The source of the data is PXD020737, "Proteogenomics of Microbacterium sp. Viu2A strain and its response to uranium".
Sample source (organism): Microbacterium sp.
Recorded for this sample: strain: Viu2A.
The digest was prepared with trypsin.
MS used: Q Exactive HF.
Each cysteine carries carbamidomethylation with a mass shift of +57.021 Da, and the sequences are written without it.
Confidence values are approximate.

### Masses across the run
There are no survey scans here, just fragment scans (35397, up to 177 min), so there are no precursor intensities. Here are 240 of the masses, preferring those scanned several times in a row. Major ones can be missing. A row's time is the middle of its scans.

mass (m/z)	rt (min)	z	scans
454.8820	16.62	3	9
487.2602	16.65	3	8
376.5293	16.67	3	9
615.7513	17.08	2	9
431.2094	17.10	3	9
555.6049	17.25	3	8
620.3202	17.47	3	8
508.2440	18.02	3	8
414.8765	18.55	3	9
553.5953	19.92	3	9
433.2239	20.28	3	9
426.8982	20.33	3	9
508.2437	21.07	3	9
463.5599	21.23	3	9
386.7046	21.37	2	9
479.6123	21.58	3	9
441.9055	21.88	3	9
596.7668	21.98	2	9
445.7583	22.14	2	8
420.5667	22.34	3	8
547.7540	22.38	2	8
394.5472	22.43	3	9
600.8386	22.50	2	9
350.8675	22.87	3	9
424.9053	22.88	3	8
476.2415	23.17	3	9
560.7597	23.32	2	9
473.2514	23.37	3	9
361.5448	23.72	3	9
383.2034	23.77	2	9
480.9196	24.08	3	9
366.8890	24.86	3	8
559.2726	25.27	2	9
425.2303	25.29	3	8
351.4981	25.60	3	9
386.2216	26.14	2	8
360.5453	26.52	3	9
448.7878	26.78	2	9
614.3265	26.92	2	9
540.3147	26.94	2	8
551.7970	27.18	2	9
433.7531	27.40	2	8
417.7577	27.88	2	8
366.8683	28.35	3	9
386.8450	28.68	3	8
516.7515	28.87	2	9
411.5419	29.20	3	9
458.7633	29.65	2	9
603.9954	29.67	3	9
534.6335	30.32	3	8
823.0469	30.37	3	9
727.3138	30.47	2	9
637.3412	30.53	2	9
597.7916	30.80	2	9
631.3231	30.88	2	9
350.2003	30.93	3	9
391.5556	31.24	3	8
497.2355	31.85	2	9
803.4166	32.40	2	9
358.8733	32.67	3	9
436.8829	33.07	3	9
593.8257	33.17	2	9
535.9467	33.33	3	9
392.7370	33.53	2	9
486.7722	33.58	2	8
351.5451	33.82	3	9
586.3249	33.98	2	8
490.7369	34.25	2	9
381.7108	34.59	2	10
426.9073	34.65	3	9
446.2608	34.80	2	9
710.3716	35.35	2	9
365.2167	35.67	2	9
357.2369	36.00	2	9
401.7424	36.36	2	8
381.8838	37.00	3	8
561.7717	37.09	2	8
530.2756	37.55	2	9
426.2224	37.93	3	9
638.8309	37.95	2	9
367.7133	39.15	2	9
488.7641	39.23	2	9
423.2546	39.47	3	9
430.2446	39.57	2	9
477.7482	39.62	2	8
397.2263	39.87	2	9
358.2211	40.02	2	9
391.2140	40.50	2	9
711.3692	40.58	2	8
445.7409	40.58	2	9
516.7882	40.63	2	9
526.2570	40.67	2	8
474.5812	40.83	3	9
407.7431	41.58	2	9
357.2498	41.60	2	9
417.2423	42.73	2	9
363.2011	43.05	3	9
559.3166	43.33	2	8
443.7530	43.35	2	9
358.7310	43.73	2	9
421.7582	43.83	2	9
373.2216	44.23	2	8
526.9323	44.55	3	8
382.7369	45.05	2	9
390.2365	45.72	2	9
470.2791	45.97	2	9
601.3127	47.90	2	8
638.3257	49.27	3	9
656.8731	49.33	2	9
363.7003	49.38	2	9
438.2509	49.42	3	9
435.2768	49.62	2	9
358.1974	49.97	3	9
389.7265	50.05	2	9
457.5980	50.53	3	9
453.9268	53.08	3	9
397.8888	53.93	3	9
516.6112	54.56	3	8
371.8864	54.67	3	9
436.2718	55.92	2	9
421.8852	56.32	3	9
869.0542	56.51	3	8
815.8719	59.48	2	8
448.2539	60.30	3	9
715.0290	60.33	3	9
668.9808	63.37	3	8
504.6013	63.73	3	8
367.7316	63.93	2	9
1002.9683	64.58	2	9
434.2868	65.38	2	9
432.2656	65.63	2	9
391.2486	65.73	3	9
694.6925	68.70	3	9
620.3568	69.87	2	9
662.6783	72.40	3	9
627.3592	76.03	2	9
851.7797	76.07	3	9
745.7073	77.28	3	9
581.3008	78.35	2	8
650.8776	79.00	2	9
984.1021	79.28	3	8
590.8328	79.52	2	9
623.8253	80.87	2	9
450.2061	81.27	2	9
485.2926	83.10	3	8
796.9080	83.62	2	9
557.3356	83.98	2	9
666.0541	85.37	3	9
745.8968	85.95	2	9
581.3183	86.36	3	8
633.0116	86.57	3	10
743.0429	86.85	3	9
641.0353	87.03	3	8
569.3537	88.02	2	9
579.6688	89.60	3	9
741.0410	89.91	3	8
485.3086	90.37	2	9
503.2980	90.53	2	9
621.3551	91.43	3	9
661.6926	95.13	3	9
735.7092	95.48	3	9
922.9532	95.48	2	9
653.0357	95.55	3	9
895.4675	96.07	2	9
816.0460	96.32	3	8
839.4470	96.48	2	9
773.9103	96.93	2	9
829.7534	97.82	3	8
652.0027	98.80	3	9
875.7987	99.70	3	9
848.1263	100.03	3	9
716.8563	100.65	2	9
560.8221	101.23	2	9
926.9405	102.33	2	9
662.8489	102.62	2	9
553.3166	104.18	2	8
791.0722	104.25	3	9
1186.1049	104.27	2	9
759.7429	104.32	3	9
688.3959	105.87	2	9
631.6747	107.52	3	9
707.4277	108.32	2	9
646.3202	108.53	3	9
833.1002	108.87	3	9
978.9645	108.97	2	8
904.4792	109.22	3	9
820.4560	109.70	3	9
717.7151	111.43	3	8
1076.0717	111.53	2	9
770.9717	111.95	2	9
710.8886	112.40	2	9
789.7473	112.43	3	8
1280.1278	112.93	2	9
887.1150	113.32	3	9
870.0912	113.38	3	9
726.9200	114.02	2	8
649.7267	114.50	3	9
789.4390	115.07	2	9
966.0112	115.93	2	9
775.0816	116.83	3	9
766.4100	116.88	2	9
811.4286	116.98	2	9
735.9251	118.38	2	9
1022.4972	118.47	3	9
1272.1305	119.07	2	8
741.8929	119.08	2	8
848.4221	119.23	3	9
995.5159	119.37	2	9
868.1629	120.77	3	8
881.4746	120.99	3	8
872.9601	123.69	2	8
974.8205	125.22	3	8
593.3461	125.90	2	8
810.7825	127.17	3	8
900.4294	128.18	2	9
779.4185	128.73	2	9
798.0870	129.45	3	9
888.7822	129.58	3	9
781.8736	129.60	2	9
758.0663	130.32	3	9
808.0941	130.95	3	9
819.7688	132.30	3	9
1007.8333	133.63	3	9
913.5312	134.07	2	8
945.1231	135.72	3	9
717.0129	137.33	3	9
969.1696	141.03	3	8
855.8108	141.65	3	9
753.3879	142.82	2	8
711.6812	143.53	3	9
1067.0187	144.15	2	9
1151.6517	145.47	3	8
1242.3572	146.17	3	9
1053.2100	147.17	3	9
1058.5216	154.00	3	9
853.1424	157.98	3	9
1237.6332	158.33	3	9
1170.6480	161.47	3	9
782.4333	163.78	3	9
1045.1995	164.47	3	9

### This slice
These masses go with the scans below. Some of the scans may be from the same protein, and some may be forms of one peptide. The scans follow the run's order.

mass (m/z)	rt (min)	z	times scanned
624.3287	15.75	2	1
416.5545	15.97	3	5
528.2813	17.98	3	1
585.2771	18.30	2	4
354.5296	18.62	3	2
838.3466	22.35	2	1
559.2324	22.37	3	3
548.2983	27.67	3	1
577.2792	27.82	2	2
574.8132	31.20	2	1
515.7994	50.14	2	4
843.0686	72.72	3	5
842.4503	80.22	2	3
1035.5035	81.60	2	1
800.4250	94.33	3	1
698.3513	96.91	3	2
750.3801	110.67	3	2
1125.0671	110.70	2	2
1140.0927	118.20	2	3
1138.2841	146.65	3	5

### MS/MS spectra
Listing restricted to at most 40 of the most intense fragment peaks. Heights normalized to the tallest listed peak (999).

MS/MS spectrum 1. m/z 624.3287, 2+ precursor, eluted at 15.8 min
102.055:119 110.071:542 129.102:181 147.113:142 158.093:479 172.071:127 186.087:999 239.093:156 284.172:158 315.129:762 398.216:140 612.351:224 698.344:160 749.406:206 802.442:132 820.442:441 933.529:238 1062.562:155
Fragment annotation: 147.11 [y1 +K] | 284.17 [y2 +H] | 398.22 [y3 +N] | 612.35 [y5 +TL] | 749.41 [y6 +H] | 820.44 [y7 +A] | 933.53 [y8 +L] | 1062.56 [y9 +E] | 186.09 [b2 +NA] | 315.13 [b3 +E] | 129.10 [y1-H2O] | 802.44 [y7-H2O] | 158.09 [a2] | 102.06 [imm E] | 110.07 [imm H]
Top hit: NAELAHTLNHK [0.99]
From: Dihydrolipoyl dehydrogenase (lpdA, A0ACD4B9U1, Microbacterium maritypicum)

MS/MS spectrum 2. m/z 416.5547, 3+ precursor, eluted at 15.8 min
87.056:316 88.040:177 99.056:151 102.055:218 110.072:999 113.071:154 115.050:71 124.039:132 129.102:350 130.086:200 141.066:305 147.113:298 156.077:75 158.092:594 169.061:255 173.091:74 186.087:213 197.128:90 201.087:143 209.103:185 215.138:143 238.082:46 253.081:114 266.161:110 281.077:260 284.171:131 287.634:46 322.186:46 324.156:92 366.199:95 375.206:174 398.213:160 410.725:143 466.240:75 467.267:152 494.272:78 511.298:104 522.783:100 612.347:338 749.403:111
The same neutral mass as scan 1, at another charge and at about the same time. Shared peaks include scan 1's b2, y1, y2, y3, y5 and y6.
Fragment annotation: 147.11 [y1 +K] | 284.17 [y2 +H] | 398.21 [y3 +N] | 511.30 [y4 +L] | 612.35 [y5 +T] | 749.40 [y6 +H] | 375.21 [y6^2] | 410.73 [y7^2 +A] | 467.27 [y8^2 +L] | 186.09 [b2 +NA] | 129.10 [y1-H2O] | 130.09 [y1-NH3] | 266.16 [y2-H2O] | 494.27 [y4-NH3] | 366.20 [y6-H2O^2] | 522.78 [y9-H2O^2] | 169.06 [b2-NH3] | 87.06 [a1] | 158.09 [a2] | 173.09 [int AE-CO] | 197.13 [int TL-H2O] | 201.09 [int AE] | 209.10 [int AH] | 215.14 [int TL] | 322.19 [int LAH] | 466.24 [int HTLN] | 102.06 [imm E] | 110.07 [imm H]
Top hit: NAELAHTLNHK [0.99]
From: Dihydrolipoyl dehydrogenase (lpdA, A0ACD4B9U1, Microbacterium maritypicum)

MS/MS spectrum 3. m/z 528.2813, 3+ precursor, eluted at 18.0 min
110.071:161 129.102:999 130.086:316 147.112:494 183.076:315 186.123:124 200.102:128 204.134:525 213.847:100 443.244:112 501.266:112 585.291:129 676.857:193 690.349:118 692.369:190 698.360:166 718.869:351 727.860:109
Fragment annotation: 147.11 [y1 +K] | 204.13 [y2 +G] | 443.24 [y8^2] | 692.37 [y13^2] | 200.10 [b2 +AQ] | 698.36 [b7] | 585.29 [b11^2] | 690.35 [b13^2 +PL] | 718.87 [b14^2 +G] | 129.10 [y1-H2O] | 130.09 [y1-NH3] | 186.12 [y2-H2O] | 183.08 [b2-NH3]
Top hit: AQGGRVEEREGPLGK [0.90]
From: DUF3710 domain-containing protein (F6W70_08860, A0AAD3X549, Microbacterium maritypicum)

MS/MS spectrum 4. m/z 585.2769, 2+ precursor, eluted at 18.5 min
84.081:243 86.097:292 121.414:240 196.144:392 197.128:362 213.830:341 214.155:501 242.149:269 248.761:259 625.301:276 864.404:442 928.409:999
Fragment annotation: 625.30 [y5] | 928.41 [y8 +STD] | 242.15 [b2 +QL] | 864.40 [y8-CH4SO] | 214.16 [a2] | 86.10 [imm L/I]
Top hit: QLSTDTTM[+15.9949]TR [0.60]; alternatively none of these [0.40]
From: non-specific serine/threonine protein kinase (MLI01_01260, A0A4Y4B0H0, Microbacterium maritypicum), if the peptide is right

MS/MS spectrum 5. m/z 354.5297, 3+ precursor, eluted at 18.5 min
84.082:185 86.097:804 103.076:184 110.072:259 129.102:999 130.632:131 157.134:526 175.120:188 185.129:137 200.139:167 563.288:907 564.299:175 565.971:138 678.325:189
Fragment annotation: 175.12 [y1 +R] | 563.29 [y4 +PYQ] | 678.33 [y5 +D] | 185.13 [b2 +AL] | 157.13 [a2] | 200.14 [int AK] | 84.08 [imm K-NH3] | 86.10 [imm L/I]
Top hit: ALAKDPYQR [0.99]
From: non-specific serine/threonine protein kinase (MLI01_01260, A0A4Y4B0H0, Microbacterium maritypicum)

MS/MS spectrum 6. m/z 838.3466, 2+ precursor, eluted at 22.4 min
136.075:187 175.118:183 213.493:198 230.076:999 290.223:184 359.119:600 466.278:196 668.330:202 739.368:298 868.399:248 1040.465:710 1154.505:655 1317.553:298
Fragment annotation: 175.12 [y1 +R] | 466.28 [y3 +YK] | 668.33 [y5 +SD] | 739.37 [y6 +A] | 868.40 [y7 +E] | 1040.47 [y9 +GD] | 1154.51 [y10 +N] | 1317.55 [y11 +Y] | 230.08 [b2 +ND] | 359.12 [b3 +E] | 136.08 [imm Y]
Top hit: NDEYNGDEASDYKR [0.99]
From: ABC transporter substrate-binding protein (PWF71_17355, A0AAJ5VB64, Microbacterium maritypicum)

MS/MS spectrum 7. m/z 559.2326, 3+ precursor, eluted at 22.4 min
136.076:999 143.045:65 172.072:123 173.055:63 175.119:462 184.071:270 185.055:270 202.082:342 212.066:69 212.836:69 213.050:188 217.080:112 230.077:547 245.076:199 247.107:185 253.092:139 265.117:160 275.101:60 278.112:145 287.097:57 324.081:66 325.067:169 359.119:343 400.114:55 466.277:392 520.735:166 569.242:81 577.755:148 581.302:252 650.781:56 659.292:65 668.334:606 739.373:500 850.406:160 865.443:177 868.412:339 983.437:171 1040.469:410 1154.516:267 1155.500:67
The same neutral mass as scan 6, at another charge and at about the same time. Recurring here: scan 6's b3, y1, y3, y5, y6, y7, y9 and y10.
Fragment annotation: 175.12 [y1 +R] | 466.28 [y3 +YK] | 581.30 [y4 +D] | 668.33 [y5 +S] | 739.37 [y6 +A] | 868.41 [y7 +E] | 983.44 [y8 +D] | 1040.47 [y9 +G] | 520.74 [y9^2] | 1154.52 [y10 +N] | 577.76 [y10^2] | 659.29 [y11^2 +Y] | 230.08 [b2 +ND] | 359.12 [b3 +E] | 850.41 [y7-H2O] | 569.24 [y10-NH3^2] | 650.78 [y11-NH3^2] | 212.07 [b2-H2O] | 213.05 [b2-NH3] | 202.08 [a2] | 172.07 [int NG] | 173.06 [int GD] | 217.08 [int DE-CO] | 245.08 [int DE] | 278.11 [int YN] | 287.10 [int NGD] | 136.08 [imm Y]
Top hit: NDEYNGDEASDYKR [0.99]
From: ABC transporter substrate-binding protein (PWF71_17355, A0AAJ5VB64, Microbacterium maritypicum)

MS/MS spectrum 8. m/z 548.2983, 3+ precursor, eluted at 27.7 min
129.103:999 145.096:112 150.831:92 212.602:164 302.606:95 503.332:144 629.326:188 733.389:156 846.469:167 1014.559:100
Fragment annotation: 503.33 [y4] | 733.39 [y6 +DD] | 846.47 [y7 +L] | 1014.56 [y9 +PA] | 629.33 [b6]
Top hit: STKPSQPALDDISKR [0.90]
From: Lrp/AsnC family transcriptional regulator (NMQ05_15815, A0ACD4B518, Microbacterium maritypicum)

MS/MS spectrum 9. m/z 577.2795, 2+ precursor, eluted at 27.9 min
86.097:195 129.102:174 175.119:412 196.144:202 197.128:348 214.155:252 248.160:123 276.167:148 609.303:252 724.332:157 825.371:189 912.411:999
Fragment annotation: 175.12 [y1 +R] | 276.17 [y2 +T] | 609.30 [y5 +TTM] | 724.33 [y6 +D] | 825.37 [y7 +T] | 912.41 [y8 +S] | 214.16 [a2] | 86.10 [imm L/I]
Top hit: QLSTDTTMTR [0.99]
From: non-specific serine/threonine protein kinase (MLI01_01260, A0A4Y4B0H0, Microbacterium maritypicum)

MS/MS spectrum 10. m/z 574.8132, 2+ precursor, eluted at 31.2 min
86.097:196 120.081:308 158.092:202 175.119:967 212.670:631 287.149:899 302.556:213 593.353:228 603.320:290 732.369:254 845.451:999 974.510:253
Fragment annotation: 175.12 [y1 +R] | 603.32 [y6] | 732.37 [y7 +E] | 845.45 [y8 +L] | 974.51 [b9] | 158.09 [y1-NH3] | 287.15 [b2-NH3] | 86.10 [imm L/I] | 120.08 [imm F]
Top hit: FRLEAQAASR [0.90]
From: non-specific serine/threonine protein kinase (MLI01_01260, A0A4Y4B0H0, Microbacterium maritypicum)

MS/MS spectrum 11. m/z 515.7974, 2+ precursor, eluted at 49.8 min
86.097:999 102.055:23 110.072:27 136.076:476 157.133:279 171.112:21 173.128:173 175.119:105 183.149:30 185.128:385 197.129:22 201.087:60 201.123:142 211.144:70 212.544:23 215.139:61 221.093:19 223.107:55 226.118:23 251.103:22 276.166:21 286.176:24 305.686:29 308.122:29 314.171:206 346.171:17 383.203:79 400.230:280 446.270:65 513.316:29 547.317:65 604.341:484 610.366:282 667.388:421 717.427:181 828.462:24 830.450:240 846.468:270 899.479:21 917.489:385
Fragment annotation: 175.12 [y1 +R] | 276.17 [y2 +T] | 446.27 [y4 +GL] | 547.32 [y5 +T] | 604.34 [y6 +G] | 717.43 [y7 +I] | 846.47 [y8 +E] | 185.13 [b2 +IA] | 314.17 [b3 +E] | 828.46 [y8-H2O] | 157.13 [a2] | 286.18 [a3] | 171.11 [int IG] | 197.13 [int LT-H2O] | 201.09 [int AE] | 215.14 [int LT] | 86.10 [imm L/I] | 102.06 [imm E]
Top hit: IAEIGTGLTR [0.99]
From: Dihydroorotase (pyrC, A0AAD3X5H9, Microbacterium maritypicum)
Probable second peptide in the scan: ISYGPLPQR (2+, m/z 515.79): 201.12 [b2] | 400.23 [y3] | 513.32 [y4] | 610.37 [y5] | 667.39 [y6] | 830.45 [y7] | 917.49 [y8]

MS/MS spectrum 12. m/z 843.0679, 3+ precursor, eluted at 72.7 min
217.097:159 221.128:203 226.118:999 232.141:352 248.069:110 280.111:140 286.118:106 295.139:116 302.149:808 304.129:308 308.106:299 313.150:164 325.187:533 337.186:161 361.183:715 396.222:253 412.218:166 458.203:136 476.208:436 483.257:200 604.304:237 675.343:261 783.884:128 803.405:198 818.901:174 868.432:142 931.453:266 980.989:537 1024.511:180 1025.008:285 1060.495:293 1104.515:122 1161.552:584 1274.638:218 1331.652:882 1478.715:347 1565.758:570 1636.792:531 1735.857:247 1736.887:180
Fragment annotation: 232.14 [y2 +GR] | 361.18 [y3 +E] | 476.21 [y4 +D] | 604.30 [y5 +K] | 675.34 [y6 +A] | 803.41 [y7 +Q] | 931.45 [y8 +Q] | 1060.50 [y9 +E] | 1161.55 [y10 +T] | 1274.64 [y11 +L] | 1331.65 [y12 +G] | 1478.72 [y13 +F] | 1565.76 [y14 +S] | 1636.79 [y15 +A] | 818.90 [y15^2] | 1735.86 [y16 +V] | 868.43 [y16^2] | 980.99 [y18^2 +PQ] | 1024.51 [y19^2 +S] | 1104.52 [y20^2 +C] | 458.20 [y4-H2O] | 302.15 [b3-H2O] | 226.12 [int PQ] | 248.07 [int CS] | 280.11 [int FC-CO] | 295.14 [int SPQ-H2O] | 308.11 [int FC] | 313.15 [int SPQ] | 325.19 [int PQV] | 396.22 [int PQVA] | 412.22 [int SPQV] | 483.26 [int PQVAS] | 1025.01 [y19^2+i]
Top hit: ATFCSPQVASFGLTEQQAKDEGR [0.99]
From: Dihydrolipoyl dehydrogenase (lpdA, A0ACD4B9U1, Microbacterium maritypicum)

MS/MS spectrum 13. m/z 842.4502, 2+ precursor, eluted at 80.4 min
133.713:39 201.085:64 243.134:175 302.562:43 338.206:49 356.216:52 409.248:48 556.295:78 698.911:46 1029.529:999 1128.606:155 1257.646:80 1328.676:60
Fragment annotation: 1029.53 [y11] | 1128.61 [y12 +V] | 1257.65 [y13 +E] | 1328.68 [y14 +A] | 243.13 [b2 +EL] | 356.22 [b3 +L] | 556.30 [b5 +AE] | 338.21 [b3-H2O] | 409.25 [b4-H2O] | 201.09 [int AE]
Top hit: ELLAEVPATAAEGSGLR [0.90]
From: DUF3710 domain-containing protein (F6W70_08860, A0AAD3X549, Microbacterium maritypicum)

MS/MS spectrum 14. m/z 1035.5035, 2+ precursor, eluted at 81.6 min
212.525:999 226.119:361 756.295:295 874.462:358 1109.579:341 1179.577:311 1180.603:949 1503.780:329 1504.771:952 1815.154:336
Fragment annotation: 874.46 [y8] | 1179.58 [y11 +ASF] | 1503.78 [y14 +PQV]
Top hit: ATFCSPQVASFGLTEQQAK [0.60]; alternatively none of these [0.40]
From: Dihydrolipoyl dehydrogenase (lpdA, A0ACD4B9U1, Microbacterium maritypicum), if the peptide is right

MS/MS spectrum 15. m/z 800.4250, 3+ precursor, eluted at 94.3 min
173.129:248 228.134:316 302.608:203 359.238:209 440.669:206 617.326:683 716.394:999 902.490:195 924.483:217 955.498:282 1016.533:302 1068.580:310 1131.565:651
Fragment annotation: 359.24 [y3 +LRA] | 617.33 [y5 +EE] | 716.39 [y6 +V] | 902.49 [y8 +SV] | 1016.53 [y10 +GG] | 1131.57 [y11 +D] | 228.13 [b2 +VQ] | 955.50 [b9] | 1068.58 [b10 +L]
Top hit: VQYTIHGGVLTVDGGSVVEELRA [0.90]
From: Dihydroorotase (pyrC, A0AAD3X5H9, Microbacterium maritypicum)

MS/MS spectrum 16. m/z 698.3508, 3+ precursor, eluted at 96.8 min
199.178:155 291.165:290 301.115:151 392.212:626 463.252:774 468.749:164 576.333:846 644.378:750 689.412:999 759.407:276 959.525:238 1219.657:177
Fragment annotation: 291.17 [y3 +GSK] | 392.21 [y4 +T] | 463.25 [y5 +A] | 576.33 [y6 +I] | 689.41 [y7 +I] | 301.12 [int DGQ]
Top hit: ADGQVEEVTFDNVIIATGSK [0.90]
From: Dihydrolipoyl dehydrogenase (lpdA, A0ACD4B9U1, Microbacterium maritypicum)

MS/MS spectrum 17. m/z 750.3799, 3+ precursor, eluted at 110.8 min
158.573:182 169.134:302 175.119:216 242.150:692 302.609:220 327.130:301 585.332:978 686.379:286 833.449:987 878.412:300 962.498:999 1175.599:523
Fragment annotation: 175.12 [y1 +R] | 585.33 [y5] | 686.38 [y6 +T] | 833.45 [y7 +F] | 962.50 [y8 +E] | 1175.60 [y11 +GGV] | 242.15 [b2 +LQ] | 878.41 [b7] | 327.13 [int PND]
Top hit: LQFPNDYPVGGVEFTPLAER [0.90]
From: ABC transporter substrate-binding protein (PWF71_17355, A0AAJ5VB64, Microbacterium maritypicum)

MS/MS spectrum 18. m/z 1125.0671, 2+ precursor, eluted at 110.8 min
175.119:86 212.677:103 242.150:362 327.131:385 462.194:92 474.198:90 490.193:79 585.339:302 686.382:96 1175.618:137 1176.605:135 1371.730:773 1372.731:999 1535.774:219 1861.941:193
The same neutral mass as scan 17, at another charge and at about the same time. Shared peaks include that scan's b2, y1, y5, y6 and y11.
Fragment annotation: 175.12 [y1 +R] | 585.34 [y5] | 686.38 [y6 +T] | 1175.62 [y11] | 1371.73 [y13 +PV] | 242.15 [b2 +LQ] | 327.13 [int PND] | 474.20 [int FPND] | 490.19 [int PNDY] | 1372.73 [y13+i]
Top hit: LQFPNDYPVGGVEFTPLAER [0.90]
From: ABC transporter substrate-binding protein (PWF71_17355, A0AAJ5VB64, Microbacterium maritypicum)

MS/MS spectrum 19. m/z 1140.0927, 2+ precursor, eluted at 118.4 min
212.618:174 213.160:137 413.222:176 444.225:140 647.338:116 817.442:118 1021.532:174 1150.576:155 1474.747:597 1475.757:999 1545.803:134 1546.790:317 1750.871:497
Fragment annotation: 647.34 [y6] | 817.44 [y8 +GL] | 1021.53 [y10 +GF] | 1150.58 [y11 +E] | 1474.75 [y14 +PNI] | 1545.80 [y15 +A] | 213.16 [b2 +VL] | 413.22 [b4-H2O] | 1475.76 [y14+i]
Top hit: VLMSVGFAPNIEGFGLENTGVK [0.90]
From: Dihydrolipoyl dehydrogenase (lpdA, A0ACD4B9U1, Microbacterium maritypicum)

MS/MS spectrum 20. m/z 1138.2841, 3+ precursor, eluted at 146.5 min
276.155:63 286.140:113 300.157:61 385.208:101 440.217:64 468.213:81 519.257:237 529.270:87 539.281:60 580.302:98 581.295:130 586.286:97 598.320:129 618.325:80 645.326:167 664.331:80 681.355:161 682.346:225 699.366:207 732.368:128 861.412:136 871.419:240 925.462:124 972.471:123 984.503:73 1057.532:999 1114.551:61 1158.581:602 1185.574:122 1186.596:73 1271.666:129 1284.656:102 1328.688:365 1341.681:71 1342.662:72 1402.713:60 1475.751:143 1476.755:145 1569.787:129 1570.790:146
Fragment annotation: nothing assigned
Top hit: no peptide assigned

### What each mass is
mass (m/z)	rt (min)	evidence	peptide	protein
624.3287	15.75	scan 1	NAELAHTLNHK	lpdA
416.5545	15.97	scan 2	NAELAHTLNHK	lpdA
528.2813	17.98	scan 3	AQGGRVEEREGPLGK	DUF3710 domain-containing protein (A0AAD3X549)
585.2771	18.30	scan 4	QLSTDTTM[+15.9949]TR (uncertain)	non-specific serine/threonine protein kinase (A0A4Y4B0H0), if the peptide is right
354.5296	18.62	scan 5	ALAKDPYQR	non-specific serine/threonine protein kinase (A0A4Y4B0H0)
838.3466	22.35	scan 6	NDEYNGDEASDYKR	ABC transporter substrate-binding protein (A0AAJ5VB64)
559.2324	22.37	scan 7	NDEYNGDEASDYKR	ABC transporter substrate-binding protein (A0AAJ5VB64)
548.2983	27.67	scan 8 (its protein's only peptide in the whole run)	STKPSQPALDDISKR	Lrp/AsnC family transcriptional regulator (A0ACD4B518) (rests on one peptide)
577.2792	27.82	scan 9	QLSTDTTMTR	non-specific serine/threonine protein kinase (A0A4Y4B0H0)
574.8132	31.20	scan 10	FRLEAQAASR	non-specific serine/threonine protein kinase (A0A4Y4B0H0)
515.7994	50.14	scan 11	IAEIGTGLTR	pyrC
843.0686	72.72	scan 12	ATFCSPQVASFGLTEQQAKDEGR	lpdA
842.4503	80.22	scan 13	ELLAEVPATAAEGSGLR	DUF3710 domain-containing protein (A0AAD3X549)
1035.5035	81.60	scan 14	ATFCSPQVASFGLTEQQAK (uncertain)	lpdA, if the peptide is right
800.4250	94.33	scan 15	VQYTIHGGVLTVDGGSVVEELRA	pyrC
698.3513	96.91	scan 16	ADGQVEEVTFDNVIIATGSK	lpdA
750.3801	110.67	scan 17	LQFPNDYPVGGVEFTPLAER	ABC transporter substrate-binding protein (A0AAJ5VB64)
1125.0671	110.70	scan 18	LQFPNDYPVGGVEFTPLAER	ABC transporter substrate-binding protein (A0AAJ5VB64)
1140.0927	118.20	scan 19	VLMSVGFAPNIEGFGLENTGVK	lpdA
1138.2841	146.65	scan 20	unlabelled	-

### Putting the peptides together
- Scans 1, 2, 12, 16 and 19: 4 peptides of Dihydrolipoyl dehydrogenase (lpdA, A0ACD4B9U1, Microbacterium maritypicum). These scans cover residues 55-65, 126-145, 264-285 and 349-371 of its 465 residues. Scan 14 may belong here too.
- Scans 3 and 13: 2 peptides of DUF3710 domain-containing protein (F6W70_08860, A0AAD3X549, Microbacterium maritypicum). These scans cover residues 99-130 of its 195 residues.
- Scans 5, 9 and 10: 3 peptides of non-specific serine/threonine protein kinase (MLI01_01260, A0A4Y4B0H0, Microbacterium maritypicum). These scans cover residues 57-66, 257-265 and 314-323 of its 562 residues. Scan 4 may belong here too.
- Scans 6, 7, 17 and 18: 2 peptides of ABC transporter substrate-binding protein (PWF71_17355, A0AAJ5VB64, Microbacterium maritypicum). These scans cover residues 223-236 and 368-387 of its 527 residues.
- Scans 11 and 15: 2 peptides of Dihydroorotase (pyrC, A0AAD3X5H9, Microbacterium maritypicum). These scans cover residues 27-36 and 412-434 of its 434 residues.